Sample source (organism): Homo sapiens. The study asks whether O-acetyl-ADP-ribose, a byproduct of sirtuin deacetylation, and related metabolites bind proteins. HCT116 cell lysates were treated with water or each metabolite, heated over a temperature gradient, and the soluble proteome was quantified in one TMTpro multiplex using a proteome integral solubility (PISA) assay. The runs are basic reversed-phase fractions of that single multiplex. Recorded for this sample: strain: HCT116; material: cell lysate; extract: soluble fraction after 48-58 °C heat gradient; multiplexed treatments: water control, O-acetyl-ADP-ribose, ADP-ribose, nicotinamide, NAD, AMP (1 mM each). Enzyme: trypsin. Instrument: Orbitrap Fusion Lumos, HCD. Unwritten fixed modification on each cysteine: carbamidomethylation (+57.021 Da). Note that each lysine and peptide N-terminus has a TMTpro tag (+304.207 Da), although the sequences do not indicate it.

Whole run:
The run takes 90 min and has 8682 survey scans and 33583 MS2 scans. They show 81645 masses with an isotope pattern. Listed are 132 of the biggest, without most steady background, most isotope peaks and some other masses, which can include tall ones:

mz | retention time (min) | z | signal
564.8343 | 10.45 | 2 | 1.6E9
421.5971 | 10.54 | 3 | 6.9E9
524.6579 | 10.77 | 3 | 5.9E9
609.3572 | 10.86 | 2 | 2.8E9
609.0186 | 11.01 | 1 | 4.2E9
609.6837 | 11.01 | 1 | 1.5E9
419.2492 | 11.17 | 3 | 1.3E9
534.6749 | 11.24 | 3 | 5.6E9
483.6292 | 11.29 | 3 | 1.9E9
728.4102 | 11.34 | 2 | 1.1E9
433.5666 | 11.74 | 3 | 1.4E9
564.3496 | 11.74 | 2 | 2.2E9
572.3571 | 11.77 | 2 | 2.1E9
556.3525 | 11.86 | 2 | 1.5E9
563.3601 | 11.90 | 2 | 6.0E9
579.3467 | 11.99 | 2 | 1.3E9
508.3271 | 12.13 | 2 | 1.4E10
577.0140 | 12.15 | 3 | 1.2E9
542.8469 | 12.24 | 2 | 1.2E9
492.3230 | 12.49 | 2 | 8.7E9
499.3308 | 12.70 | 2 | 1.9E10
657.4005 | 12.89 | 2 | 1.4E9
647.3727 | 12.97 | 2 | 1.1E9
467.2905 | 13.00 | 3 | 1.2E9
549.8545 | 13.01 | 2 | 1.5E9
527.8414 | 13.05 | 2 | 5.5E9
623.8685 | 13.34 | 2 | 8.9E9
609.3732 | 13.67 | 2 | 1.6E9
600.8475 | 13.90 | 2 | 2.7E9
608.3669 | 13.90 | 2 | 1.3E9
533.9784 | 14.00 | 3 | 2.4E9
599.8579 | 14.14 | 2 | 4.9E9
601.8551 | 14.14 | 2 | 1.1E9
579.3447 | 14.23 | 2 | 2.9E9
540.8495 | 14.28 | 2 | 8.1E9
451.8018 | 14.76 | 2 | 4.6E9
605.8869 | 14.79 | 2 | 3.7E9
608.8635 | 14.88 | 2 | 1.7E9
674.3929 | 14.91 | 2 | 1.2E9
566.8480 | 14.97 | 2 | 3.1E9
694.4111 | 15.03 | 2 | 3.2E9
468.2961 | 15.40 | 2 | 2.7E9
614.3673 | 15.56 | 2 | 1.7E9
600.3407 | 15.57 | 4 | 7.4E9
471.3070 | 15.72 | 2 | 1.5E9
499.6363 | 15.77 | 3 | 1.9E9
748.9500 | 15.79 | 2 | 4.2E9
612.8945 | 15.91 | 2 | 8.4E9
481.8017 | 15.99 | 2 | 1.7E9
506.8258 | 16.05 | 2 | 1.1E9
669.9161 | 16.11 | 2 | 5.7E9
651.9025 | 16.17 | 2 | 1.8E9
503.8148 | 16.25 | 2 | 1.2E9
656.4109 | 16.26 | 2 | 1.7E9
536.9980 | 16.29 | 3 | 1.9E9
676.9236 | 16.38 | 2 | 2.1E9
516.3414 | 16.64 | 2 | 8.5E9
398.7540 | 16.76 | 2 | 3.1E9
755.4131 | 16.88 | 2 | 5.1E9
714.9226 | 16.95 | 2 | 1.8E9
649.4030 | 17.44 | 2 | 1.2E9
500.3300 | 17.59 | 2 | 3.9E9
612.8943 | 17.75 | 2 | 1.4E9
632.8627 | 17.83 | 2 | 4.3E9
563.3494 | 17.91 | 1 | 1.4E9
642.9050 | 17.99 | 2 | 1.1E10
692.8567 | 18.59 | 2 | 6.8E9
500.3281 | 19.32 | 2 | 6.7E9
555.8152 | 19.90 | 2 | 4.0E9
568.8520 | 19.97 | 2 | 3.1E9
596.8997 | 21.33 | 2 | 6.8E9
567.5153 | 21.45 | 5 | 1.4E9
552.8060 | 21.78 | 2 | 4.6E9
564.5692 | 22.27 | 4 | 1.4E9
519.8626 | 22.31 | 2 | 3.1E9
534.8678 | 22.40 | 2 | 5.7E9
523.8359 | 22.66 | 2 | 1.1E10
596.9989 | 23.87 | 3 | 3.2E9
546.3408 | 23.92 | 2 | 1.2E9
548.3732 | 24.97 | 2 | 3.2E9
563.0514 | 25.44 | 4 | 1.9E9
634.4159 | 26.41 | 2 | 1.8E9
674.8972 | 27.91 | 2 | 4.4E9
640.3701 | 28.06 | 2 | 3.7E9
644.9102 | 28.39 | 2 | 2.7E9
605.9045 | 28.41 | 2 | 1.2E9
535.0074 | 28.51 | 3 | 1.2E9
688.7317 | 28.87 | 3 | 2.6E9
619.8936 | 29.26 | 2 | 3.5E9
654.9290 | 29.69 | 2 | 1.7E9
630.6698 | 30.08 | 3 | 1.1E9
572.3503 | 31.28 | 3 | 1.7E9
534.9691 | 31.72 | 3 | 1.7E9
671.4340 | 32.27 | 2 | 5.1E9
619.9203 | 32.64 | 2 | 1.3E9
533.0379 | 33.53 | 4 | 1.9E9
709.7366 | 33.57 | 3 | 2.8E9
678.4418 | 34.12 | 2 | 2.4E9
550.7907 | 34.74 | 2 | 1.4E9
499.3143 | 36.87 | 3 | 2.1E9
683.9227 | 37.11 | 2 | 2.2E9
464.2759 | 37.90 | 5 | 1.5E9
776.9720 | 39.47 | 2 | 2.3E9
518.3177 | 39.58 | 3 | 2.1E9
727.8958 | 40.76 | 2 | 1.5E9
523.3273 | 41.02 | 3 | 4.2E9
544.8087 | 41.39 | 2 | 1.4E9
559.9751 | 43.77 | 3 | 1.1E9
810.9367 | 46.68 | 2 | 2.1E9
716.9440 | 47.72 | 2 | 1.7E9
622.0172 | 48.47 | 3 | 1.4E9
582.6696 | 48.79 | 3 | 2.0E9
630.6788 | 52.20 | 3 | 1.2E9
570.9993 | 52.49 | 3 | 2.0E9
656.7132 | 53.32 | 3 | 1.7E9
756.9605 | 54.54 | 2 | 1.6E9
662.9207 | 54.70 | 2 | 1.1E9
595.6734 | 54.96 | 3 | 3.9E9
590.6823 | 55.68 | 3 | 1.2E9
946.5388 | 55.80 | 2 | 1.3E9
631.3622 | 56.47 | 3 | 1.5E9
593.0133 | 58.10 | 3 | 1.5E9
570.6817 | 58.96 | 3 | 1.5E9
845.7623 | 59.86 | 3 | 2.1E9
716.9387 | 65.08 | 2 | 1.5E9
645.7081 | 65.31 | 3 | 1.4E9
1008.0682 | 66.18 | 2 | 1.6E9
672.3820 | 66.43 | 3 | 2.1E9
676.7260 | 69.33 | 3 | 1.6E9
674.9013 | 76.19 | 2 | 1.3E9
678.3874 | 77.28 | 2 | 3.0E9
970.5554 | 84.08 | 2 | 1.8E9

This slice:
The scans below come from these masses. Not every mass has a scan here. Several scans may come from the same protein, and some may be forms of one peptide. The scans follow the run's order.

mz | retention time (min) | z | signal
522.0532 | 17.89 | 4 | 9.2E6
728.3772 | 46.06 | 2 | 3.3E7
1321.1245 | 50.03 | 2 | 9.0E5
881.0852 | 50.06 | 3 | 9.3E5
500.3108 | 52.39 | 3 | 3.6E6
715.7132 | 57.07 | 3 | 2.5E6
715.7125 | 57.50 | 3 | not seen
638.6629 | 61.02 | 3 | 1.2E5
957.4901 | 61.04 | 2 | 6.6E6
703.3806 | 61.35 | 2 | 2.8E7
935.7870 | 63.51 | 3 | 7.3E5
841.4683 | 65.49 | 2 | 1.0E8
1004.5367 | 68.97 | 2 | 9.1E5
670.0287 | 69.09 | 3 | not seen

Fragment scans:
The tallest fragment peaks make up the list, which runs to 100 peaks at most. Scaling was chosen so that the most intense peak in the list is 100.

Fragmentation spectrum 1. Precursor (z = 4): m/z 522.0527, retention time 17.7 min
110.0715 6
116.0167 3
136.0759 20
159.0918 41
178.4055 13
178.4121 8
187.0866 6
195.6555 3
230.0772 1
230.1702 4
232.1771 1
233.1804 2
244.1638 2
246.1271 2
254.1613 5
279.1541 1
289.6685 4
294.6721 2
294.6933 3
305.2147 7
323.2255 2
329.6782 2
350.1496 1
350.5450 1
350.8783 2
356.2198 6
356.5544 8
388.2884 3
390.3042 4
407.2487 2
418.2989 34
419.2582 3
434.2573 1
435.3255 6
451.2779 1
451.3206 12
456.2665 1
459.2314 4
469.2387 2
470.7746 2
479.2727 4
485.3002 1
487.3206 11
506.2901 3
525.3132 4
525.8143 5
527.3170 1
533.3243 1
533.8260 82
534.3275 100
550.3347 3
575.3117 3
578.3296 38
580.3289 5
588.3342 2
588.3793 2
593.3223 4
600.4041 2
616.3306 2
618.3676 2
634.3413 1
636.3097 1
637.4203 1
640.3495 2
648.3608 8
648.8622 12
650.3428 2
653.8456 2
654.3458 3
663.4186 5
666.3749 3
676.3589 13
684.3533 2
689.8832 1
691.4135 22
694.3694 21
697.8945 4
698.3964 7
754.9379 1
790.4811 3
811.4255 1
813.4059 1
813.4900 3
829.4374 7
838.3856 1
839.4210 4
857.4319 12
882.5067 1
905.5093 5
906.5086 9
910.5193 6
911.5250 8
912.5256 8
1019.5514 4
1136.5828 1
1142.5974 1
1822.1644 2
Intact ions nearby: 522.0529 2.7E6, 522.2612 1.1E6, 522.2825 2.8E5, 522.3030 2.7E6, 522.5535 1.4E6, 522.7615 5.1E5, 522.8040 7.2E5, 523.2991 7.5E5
Annotated peaks:
  110.0715 imm(H)
  294.6933 y2++
  305.2147 intact tag
  356.2198 y6+++
  356.5544 y6+++ iso1
  390.3042 a1+
  407.2487 y4++
  418.2989 b1+
  451.3206 y1+
  479.2727 internal PRPQ
  485.3002 y5++
  525.3132 y6-NH3++
  525.8143 y6-NH3++ iso1
  533.8260 y6++
  534.3275 y6++ iso1
  550.3347 a2+
  578.3296 b2+
  588.3793 y2+
  616.3306 internal PRPQH
  648.3608 y8++
  648.8622 y8++ iso1
  663.4186 a3+
  691.4135 b3+
  697.8945 y9++
  790.4811 b4+
  813.4900 y4+
  1019.5514 b6+
Ranking: {"ICLVNDPRPQHK": "99%"}
From: Bleomycin hydrolase (BLMH, Q13867)

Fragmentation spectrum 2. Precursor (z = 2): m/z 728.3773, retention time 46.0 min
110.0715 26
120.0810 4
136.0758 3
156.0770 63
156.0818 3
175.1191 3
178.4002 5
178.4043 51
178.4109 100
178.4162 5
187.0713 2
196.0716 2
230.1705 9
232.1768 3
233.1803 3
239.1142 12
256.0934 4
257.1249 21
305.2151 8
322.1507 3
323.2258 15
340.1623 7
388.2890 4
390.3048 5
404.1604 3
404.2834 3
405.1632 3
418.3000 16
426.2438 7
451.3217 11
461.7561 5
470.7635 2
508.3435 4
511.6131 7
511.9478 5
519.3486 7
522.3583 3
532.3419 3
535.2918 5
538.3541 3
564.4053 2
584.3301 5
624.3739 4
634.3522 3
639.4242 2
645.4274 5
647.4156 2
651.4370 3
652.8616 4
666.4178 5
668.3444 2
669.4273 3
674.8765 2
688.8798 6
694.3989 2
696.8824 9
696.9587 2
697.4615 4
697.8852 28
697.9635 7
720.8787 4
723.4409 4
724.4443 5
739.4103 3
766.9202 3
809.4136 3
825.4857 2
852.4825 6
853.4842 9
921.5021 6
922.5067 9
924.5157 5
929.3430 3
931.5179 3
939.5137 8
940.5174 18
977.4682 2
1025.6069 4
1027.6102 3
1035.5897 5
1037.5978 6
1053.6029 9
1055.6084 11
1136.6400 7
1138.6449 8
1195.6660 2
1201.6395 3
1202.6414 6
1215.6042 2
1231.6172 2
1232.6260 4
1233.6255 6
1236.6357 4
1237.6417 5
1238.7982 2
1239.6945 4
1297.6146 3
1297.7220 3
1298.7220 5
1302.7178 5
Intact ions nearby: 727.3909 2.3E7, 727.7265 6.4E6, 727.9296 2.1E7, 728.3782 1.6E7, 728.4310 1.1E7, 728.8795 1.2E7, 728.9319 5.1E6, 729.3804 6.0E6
Annotated peaks:
  110.0715 imm(H)
  120.0810 imm(F)
  156.0770 y1+
  239.1142 y2-H2O+
  257.1249 y2+
  305.2151 intact tag
  340.1623 y3-CH4SO+
  390.3048 a1+
  404.1604 y3+
  418.3000 b1+
  519.3486 b2+
  666.4178 b3+
  723.4409 b4+
  852.4825 b5+
  921.5021 b6-H2O+
  939.5137 b6+
Ranking: {"LTFGESLM[+15.9949]TH": "99%"}
From: Bleomycin hydrolase (BLMH, Q13867)

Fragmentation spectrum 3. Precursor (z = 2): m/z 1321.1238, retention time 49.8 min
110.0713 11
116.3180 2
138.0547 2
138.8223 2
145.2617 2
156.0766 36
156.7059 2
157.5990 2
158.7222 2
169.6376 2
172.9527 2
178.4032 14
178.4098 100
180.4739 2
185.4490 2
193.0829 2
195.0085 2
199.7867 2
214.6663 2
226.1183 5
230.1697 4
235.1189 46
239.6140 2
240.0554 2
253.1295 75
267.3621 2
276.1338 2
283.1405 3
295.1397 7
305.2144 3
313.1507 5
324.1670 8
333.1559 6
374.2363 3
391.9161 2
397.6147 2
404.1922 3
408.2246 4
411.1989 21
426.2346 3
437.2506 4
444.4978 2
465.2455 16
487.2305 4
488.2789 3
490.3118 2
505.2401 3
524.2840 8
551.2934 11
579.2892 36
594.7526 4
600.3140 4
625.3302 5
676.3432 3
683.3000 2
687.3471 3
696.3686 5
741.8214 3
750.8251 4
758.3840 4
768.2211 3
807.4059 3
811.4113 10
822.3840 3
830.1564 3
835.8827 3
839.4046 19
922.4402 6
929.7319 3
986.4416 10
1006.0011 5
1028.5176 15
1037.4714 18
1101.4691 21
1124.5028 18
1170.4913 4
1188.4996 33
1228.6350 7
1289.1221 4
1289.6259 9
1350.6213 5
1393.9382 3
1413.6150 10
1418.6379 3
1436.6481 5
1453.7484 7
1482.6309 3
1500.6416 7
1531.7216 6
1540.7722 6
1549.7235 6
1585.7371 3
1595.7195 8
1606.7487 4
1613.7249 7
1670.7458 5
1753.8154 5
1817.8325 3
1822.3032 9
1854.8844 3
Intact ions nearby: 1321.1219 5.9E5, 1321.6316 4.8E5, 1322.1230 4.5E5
Annotated peaks:
  110.0713 imm(H)
  156.0766 y1+
  226.1183 internal PQ
  235.1189 y2-H2O+
  253.1295 y2+
  276.1338 internal FQ
  295.1397 internal SPQ-H2O
  305.2144 intact tag
  313.1507 internal SPQ
  324.1670 y3+
  333.1559 internal GFQ
  404.1922 internal GFQA
  411.1989 y4+
  426.2346 internal PQSI
  437.2506 a1+
  465.2455 b1+
  524.2840 y5+
  551.2934 a2+
  579.2892 b2+
  625.3302 y6+
  676.3432 b3+
  696.3686 y7+
  807.4059 y8-NH3+
  811.4113 a4+
  822.3840 b4-NH3+
  839.4046 b4+
  922.4402 b5-CH4SO+
  986.4416 b5+
  1028.5176 y10+
  1037.4714 b6-CH4SO+
  1101.4691 b6+
  1124.5028 b7-CH4SO+
  1170.4913 b7-H2O+
  1188.4996 b7+
  1228.6350 y12+
  1289.1221 precursor-CH4SO++
  1289.6259 precursor-CH4SO++ iso1
  1413.6150 b9+
  1436.6481 b10-CH4SO+
  1453.7484 y14+
  1482.6309 b10-H2O+
  1500.6416 b10+
  1540.7722 y15+
  1549.7235 b11-CH4SO+
  1585.7371 a11+
  1595.7195 b11-H2O+
  1606.7487 b12-CH4SO+
  1613.7249 b11+
  1670.7458 b12+
  1753.8154 b13-CH4SO+
  1817.8325 b13+
Ranking: {"CNPYM[+15.9949]DSPQSIGFQATISAPH": "99%"}
From: Protein-L-isoaspartate(D-aspartate) O-methyltransferase (PCMT1, P22061)

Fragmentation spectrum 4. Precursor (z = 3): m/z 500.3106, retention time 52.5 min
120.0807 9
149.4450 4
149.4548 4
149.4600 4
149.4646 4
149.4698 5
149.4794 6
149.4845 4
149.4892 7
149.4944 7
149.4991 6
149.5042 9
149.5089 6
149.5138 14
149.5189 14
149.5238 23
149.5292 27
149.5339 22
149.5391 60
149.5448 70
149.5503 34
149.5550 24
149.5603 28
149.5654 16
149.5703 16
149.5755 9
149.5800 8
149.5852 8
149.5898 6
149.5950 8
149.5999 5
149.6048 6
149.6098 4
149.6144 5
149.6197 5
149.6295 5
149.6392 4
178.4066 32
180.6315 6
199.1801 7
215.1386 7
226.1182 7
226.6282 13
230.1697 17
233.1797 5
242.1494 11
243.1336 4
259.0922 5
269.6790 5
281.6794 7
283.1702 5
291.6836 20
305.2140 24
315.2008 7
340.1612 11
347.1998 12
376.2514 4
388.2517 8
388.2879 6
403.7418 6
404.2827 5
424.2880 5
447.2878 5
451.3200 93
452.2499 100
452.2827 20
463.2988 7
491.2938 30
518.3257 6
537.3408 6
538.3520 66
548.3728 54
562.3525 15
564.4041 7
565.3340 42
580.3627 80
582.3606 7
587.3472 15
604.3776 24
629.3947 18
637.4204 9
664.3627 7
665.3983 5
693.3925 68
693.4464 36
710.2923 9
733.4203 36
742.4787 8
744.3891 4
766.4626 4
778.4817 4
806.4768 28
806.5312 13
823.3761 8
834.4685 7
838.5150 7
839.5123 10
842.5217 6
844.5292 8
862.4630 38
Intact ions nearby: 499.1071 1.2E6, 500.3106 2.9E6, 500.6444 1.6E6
Annotated peaks:
  281.6794 y2-H2O++
  305.2140 intact tag
  451.3200 y1+
  452.2499 b1+
  537.3408 a2+
  562.3525 y2-H2O+
  565.3340 b2+
  580.3627 y2+
  629.3947 b3-CH4SO+
  665.3983 a3+
  693.3925 b3+
  693.4464 y3+
  742.4787 b4-CH4SO+
  778.4817 a4+
  806.4768 b4+
  806.5312 y4+
Ranking: {"M[+15.9949]LQLLEK": "99%"}
From: Ethylmalonyl-CoA decarboxylase (ECHDC1, Q9NTX5)

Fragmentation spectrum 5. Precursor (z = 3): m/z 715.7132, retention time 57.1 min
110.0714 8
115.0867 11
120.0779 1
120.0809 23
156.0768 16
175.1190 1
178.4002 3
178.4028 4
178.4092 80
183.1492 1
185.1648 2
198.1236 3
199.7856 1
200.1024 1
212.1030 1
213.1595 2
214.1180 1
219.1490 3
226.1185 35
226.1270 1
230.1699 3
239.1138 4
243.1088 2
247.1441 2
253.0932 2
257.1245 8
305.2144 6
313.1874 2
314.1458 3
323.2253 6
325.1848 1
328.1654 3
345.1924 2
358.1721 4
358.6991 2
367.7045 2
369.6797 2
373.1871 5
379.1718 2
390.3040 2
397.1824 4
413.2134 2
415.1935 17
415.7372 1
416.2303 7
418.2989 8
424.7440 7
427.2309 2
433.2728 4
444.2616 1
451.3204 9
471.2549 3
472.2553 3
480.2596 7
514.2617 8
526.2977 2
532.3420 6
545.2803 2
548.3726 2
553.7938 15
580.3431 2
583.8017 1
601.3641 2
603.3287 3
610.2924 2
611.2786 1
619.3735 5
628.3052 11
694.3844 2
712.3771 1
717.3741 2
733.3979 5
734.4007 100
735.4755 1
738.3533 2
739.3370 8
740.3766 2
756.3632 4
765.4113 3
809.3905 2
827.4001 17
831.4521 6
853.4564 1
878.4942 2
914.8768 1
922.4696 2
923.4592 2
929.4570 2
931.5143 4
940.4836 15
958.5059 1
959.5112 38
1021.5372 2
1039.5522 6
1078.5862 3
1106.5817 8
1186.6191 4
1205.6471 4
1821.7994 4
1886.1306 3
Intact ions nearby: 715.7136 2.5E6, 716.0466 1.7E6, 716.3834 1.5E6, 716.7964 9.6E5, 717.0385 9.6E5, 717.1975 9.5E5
Annotated peaks:
  110.0714 imm(H)
  120.0809 imm(F)
  156.0768 y1+
  185.1648 internal VL-CO
  198.1236 internal PQ-CO
  200.1024 internal AQ
  213.1595 internal VL
  214.1180 internal NV
  219.1490 internal FV-CO
  226.1185 internal PQ
  239.1138 y2-H2O+
  243.1088 internal QN
  247.1441 internal FV
  257.1245 y2+
  305.2144 intact tag
  313.1874 internal LAQ
  314.1458 internal AQN
  358.1721 y3+
  369.6797 y7-H2O++
  373.1871 internal PQF
  390.3040 a1+
  397.1824 y4-H2O+
  413.2134 internal AQNV
  415.1935 y4+
  418.2989 b1+
  427.2309 internal LAQN
  472.2553 internal PQFV
  514.2617 y5+
  532.3420 b2+
  601.3641 b3-H2O+
  610.2924 y6-H2O+
  611.2786 y6-NH3+
  619.3735 b3+
  628.3052 y6+
  717.3741 b4-NH3+
  734.4007 b4+
  738.3533 y7-H2O+
  739.3370 y7-NH3+
  756.3632 y7+
  809.3905 y8-H2O+
  827.4001 y8+
  831.4521 b5+
  922.4696 y9-H2O+
  923.4592 y9-NH3+
  931.5143 a6+
  940.4836 y9+
  959.5112 b6+
  1021.5372 y10-H2O+
  1039.5522 y10+
  1078.5862 a7+
  1106.5817 b7+
  1186.6191 y11+
  1205.6471 b8+
Ranking: {"LNSDPQFVLAQNVGTTH": "99%"}
From: Bleomycin hydrolase (BLMH, Q13867)

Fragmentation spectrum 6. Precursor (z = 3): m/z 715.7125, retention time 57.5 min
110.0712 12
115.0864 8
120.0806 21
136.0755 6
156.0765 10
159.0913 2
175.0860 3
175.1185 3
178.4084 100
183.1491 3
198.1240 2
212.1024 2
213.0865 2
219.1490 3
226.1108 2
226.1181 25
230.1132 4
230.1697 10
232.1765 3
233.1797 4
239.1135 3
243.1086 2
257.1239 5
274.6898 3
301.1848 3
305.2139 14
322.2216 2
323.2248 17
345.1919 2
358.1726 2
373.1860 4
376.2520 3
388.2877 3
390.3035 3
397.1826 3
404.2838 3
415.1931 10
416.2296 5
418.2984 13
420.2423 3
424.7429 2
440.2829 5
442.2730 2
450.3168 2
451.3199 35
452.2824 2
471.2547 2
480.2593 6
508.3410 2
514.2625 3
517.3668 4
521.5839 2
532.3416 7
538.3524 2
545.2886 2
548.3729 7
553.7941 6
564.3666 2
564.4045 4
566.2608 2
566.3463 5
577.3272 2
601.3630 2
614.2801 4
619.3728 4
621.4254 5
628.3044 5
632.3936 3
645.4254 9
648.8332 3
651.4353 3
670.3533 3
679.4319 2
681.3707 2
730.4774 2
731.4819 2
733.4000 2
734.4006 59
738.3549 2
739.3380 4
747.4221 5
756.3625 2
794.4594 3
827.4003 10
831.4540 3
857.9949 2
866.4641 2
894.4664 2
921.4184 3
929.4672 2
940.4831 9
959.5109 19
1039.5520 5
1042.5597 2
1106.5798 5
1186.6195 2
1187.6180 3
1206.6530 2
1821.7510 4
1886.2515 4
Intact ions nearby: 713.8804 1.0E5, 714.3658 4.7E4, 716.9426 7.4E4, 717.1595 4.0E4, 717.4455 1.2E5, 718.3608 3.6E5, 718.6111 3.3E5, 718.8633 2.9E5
The same precursor as scan 5 and at about the same time. Recurring here: scan 5's y4+, y5+, y6+, y7+, y8+, y9+, y10+ and y11+.
Annotated peaks:
  110.0712 imm(H)
  120.0806 imm(F)
  156.0765 y1+
  239.1135 y2-H2O+
  257.1239 y2+
  305.2139 intact tag
  358.1726 y3+
  373.1860 internal PQF
  390.3035 a1+
  397.1826 y4-H2O+
  415.1931 y4+
  418.2984 b1+
  514.2625 y5+
  532.3416 b2+
  601.3630 b3-H2O+
  619.3728 b3+
  628.3044 y6+
  648.8332 y12-H2O++
  734.4006 b4+
  738.3549 y7-H2O+
  739.3380 y7-NH3+
  756.3625 y7+
  827.4003 y8+
  831.4540 b5+
  940.4831 y9+
  959.5109 b6+
  1039.5520 y10+
  1106.5798 b7+
  1186.6195 y11+
  1187.6180 y11+ iso1
Ranking: {"LNSDPQFVLAQNVGTTH": "99%"}
From: Bleomycin hydrolase (BLMH, Q13867)

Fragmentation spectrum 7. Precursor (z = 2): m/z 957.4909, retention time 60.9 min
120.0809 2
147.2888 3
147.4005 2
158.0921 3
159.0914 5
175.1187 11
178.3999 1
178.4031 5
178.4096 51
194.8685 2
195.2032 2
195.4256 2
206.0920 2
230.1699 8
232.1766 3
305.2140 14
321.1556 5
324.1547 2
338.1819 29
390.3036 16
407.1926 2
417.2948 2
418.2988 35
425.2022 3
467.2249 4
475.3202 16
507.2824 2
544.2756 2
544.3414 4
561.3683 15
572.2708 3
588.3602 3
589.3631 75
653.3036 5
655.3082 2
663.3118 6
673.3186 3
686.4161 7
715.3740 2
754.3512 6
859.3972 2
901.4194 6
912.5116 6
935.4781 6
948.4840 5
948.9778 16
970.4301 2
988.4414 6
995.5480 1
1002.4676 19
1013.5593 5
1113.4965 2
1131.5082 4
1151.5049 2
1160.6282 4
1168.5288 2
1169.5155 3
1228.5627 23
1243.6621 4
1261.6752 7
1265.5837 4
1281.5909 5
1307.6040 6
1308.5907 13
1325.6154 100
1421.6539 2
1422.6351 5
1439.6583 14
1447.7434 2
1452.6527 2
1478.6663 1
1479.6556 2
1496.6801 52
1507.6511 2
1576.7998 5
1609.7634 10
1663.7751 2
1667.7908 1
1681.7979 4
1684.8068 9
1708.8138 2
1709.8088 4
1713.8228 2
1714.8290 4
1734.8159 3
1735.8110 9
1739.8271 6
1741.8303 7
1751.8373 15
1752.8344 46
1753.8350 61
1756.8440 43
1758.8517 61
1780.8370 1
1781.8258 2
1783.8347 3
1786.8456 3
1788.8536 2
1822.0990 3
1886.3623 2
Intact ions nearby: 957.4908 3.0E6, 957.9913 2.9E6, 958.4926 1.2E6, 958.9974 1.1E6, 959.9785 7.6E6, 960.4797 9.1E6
Annotated peaks:
  120.0809 imm(F)
  158.0921 y1-NH3+
  159.0914 imm(W)
  175.1187 y1+
  305.2140 intact tag
  321.1556 y2-NH3+
  324.1547 internal PPE
  338.1819 y2+
  390.3036 a1+
  418.2988 b1+
  425.2022 internal PPET
  467.2249 y3+
  475.3202 b2+
  561.3683 a3+
  572.2708 internal PPETF
  589.3631 b3+
  653.3036 y4+
  663.3118 y10++
  673.3186 internal PPETFT
  686.4161 b4+
  754.3512 y5+
  901.4194 y6+
  912.5116 b6+
  948.4840 precursor-H2O++
  948.9778 precursor-NH3++
  995.5480 b7-H2O+
  1002.4676 y7+
  1013.5593 b7+
  1113.4965 y8-H2O+
  1131.5082 y8+
  1160.6282 b8+
  1228.5627 y9+
  1243.6621 b9-H2O+
  1261.6752 b9+
  1307.6040 y10-H2O+
  1308.5907 y10-NH3+
  1325.6154 y10+
  1421.6539 y11-H2O+
  1422.6351 y11-NH3+
  1439.6583 y11+
  1447.7434 b10+
  1478.6663 y12-H2O+
  1479.6556 y12-NH3+
  1496.6801 y12+
  1576.7998 b11+
Ranking: {"LGNPPETFTWEYR": "99%"}
From: Bleomycin hydrolase (BLMH, Q13867)

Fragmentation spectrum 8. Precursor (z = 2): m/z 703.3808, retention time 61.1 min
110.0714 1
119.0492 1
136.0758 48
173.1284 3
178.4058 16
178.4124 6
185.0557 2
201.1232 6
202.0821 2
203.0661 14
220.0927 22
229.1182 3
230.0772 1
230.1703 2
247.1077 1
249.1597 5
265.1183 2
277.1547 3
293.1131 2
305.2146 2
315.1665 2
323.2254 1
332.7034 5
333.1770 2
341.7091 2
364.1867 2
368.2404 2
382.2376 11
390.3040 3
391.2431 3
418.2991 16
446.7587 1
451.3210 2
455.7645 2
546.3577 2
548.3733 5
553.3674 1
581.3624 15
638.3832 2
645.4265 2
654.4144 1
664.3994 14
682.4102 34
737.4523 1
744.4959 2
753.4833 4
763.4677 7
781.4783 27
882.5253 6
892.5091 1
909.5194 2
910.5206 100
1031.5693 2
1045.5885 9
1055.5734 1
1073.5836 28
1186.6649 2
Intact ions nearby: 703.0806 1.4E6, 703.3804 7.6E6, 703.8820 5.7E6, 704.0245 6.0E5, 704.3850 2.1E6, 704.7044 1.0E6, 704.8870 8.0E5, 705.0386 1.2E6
Annotated peaks:
  136.0758 imm(Y)
  173.1284 internal TV-CO
  201.1232 internal TV
  202.0821 y2-H2O+
  203.0661 y2-NH3+
  220.0927 y2+
  229.1182 internal VE
  247.1077 internal YT-H2O
  249.1597 internal YL-CO
  265.1183 internal YT
  277.1547 internal YL
  293.1131 internal EY
  305.2146 intact tag
  315.1665 y3-H2O+
  333.1770 y3+
  364.1867 internal YTV
  390.3040 a1+
  418.2991 b1+
  553.3674 a2+
  581.3624 b2+
  654.4144 a3+
  664.3994 b3-H2O+
  682.4102 b3+
  753.4833 a4+
  763.4677 b4-H2O+
  781.4783 b4+
  882.5253 a5+
  892.5091 b5-H2O+
  910.5206 b5+
  1045.5885 a6+
  1055.5734 b6-H2O+
  1073.5836 b6+
  1186.6649 b7+
Ranking: {"LYTVEYLSN": "99%"}
From: Bleomycin hydrolase (BLMH, Q13867)

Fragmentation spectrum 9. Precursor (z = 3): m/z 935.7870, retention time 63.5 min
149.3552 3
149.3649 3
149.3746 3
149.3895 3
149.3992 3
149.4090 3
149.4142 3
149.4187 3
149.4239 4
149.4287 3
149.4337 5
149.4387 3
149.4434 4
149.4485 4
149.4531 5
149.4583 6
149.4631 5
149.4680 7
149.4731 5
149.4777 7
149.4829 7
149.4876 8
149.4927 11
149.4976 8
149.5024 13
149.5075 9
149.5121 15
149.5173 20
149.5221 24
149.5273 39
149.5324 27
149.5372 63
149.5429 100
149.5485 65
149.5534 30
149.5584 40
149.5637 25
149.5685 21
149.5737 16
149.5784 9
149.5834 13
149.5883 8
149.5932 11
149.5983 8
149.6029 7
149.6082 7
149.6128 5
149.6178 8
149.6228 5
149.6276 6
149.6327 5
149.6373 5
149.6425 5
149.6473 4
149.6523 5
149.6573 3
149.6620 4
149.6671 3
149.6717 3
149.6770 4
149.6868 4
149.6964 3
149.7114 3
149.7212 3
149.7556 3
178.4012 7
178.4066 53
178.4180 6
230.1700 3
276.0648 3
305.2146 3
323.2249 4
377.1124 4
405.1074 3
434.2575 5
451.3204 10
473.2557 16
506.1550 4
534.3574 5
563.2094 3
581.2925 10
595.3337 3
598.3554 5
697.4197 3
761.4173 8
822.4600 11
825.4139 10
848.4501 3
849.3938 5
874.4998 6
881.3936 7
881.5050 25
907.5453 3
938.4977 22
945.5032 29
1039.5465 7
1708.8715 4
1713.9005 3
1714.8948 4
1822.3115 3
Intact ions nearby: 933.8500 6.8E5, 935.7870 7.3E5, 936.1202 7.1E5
Annotated peaks:
  305.2146 intact tag
  434.2575 b1+
  451.3204 y1+
  473.2557 y5++
  534.3574 y2-CH4SO+
  581.2925 b2+
  598.3554 y2+
  697.4197 y3-CH4SO+
  761.4173 y3+
  825.4139 b4+
  848.4501 y4+
  874.4998 b5-CH4SO+
  881.5050 y5-CH4SO+
  938.4977 b5+
  945.5032 y5+
  1039.5465 b6+
Ranking: {"EM[+15.9949]PFITCDEFNGVPSYM[+15.9949]K": "90%"}
From: SKA complex subunit 1 (SKA1, Q96BD8)

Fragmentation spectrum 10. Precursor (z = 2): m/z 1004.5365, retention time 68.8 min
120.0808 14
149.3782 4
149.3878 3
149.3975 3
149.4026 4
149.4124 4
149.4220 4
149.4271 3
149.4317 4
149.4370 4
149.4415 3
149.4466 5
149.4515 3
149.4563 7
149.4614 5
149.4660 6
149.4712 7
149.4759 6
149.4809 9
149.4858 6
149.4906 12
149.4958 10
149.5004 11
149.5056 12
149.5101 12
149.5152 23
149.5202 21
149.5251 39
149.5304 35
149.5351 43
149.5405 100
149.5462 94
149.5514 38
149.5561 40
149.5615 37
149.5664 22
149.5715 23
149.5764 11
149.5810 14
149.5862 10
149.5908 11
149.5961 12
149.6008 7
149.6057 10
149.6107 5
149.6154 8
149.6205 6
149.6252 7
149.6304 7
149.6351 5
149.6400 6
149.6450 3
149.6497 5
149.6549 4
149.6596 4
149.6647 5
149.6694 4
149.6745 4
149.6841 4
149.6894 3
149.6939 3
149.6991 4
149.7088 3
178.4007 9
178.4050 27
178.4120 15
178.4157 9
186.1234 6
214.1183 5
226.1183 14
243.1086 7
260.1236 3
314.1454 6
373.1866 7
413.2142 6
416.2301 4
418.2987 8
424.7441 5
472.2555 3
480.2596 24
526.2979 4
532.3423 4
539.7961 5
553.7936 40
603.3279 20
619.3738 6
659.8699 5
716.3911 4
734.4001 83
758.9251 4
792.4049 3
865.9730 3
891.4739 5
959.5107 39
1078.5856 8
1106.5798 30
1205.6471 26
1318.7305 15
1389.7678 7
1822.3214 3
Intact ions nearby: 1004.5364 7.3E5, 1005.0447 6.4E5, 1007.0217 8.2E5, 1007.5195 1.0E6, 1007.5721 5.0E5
Against scan 6, the neutral mass is about 137.06 Da lighter. Shared peaks include that scan's b1+, b2+, b3+, b4+, b6+ and b7+.
Annotated peaks:
  120.0808 imm(F)
  260.1236 y3-H2O+
  418.2987 b1+
  532.3423 b2+
  619.3738 b3+
  716.3911 b4-H2O+
  734.4001 b4+
  959.5107 b6+
  1078.5856 a7+
  1106.5798 b7+
  1205.6471 b8+
  1318.7305 b9+
  1389.7678 b10+
Ranking: {"LNSDPQFVLAQNVGTT": "99%"}
From: Bleomycin hydrolase (BLMH, Q13867)

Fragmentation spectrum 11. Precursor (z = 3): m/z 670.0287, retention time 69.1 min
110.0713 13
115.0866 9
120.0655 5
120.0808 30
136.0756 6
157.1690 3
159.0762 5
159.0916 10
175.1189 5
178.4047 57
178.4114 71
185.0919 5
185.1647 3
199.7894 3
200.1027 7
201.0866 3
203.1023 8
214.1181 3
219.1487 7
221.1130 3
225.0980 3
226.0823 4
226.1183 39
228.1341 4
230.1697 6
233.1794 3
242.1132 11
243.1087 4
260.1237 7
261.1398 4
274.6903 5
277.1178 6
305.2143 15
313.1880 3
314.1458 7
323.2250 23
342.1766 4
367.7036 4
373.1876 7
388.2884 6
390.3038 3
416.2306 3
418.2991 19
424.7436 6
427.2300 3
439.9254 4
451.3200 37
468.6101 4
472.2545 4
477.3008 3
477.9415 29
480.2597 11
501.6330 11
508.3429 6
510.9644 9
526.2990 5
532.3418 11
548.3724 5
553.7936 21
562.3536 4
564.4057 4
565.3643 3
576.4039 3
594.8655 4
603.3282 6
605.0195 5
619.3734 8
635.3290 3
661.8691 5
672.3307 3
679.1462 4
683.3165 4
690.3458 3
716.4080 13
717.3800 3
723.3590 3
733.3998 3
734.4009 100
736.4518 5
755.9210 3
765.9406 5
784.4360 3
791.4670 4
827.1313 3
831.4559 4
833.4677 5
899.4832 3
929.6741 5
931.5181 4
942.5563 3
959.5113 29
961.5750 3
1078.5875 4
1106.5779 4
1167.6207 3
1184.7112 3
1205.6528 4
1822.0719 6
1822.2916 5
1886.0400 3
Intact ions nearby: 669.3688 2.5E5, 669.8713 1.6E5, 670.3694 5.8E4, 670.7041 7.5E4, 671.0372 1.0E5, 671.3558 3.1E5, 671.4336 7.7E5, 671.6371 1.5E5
Same neutral mass as scan 10, at another charge and at about the same time. Recurring here: that scan's b1+, b2+, b3+, b4+, b6+, b7+ and b8+.
Annotated peaks:
  120.0655 y1+
  120.0808 imm(F)
  203.1023 y2-H2O+
  221.1130 y2+
  260.1237 y3-H2O+
  305.2143 intact tag
  313.1880 internal LAQ
  314.1458 internal AQN
  342.1766 internal QNV
  373.1876 internal PQF
  390.3038 a1+
  418.2991 b1+
  427.2300 internal LAQN
  472.2545 internal PQFV
  532.3418 b2+
  619.3734 b3+
  672.3307 y7-H2O+
  690.3458 y7+
  717.3800 b4-NH3+
  734.4009 b4+
  831.4559 b5+
  931.5181 a6+
  959.5113 b6+
  1078.5875 a7+
  1106.5779 b7+
  1205.6528 b8+
Ranking: {"LNSDPQFVLAQNVGTT": "99%"}
From: Bleomycin hydrolase (BLMH, Q13867)

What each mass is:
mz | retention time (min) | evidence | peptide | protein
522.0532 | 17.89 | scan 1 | ICLVNDPRPQHK | BLMH
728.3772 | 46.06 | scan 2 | LTFGESLM[+15.9949]TH | BLMH
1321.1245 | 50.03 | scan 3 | CNPYM[+15.9949]DSPQSIGFQATISAPH | PCMT1
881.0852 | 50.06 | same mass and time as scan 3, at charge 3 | CNPYM[+15.9949]DSPQSIGFQATISAPH | PCMT1
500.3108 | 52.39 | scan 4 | M[+15.9949]LQLLEK | ECHDC1
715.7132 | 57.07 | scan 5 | LNSDPQFVLAQNVGTTH | BLMH
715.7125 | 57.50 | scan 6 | LNSDPQFVLAQNVGTTH | BLMH
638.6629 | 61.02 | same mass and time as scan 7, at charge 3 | LGNPPETFTWEYR | BLMH
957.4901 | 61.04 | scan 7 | LGNPPETFTWEYR | BLMH
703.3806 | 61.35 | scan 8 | LYTVEYLSN | BLMH
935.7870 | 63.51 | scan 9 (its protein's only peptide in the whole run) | EM[+15.9949]PFITCDEFNGVPSYM[+15.9949]K | SKA1 (rests on one peptide)
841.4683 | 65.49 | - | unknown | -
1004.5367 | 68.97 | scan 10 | LNSDPQFVLAQNVGTT | BLMH
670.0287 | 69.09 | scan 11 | LNSDPQFVLAQNVGTT | BLMH

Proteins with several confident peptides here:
- Scans 1, 2, 5, 6, 7, 8, 10 and 11: 6 peptides of Bleomycin hydrolase (BLMH, Q13867). These scans cover residues 18-34, 224-236, 268-279, 283-291 and 363-372 of its 455 residues.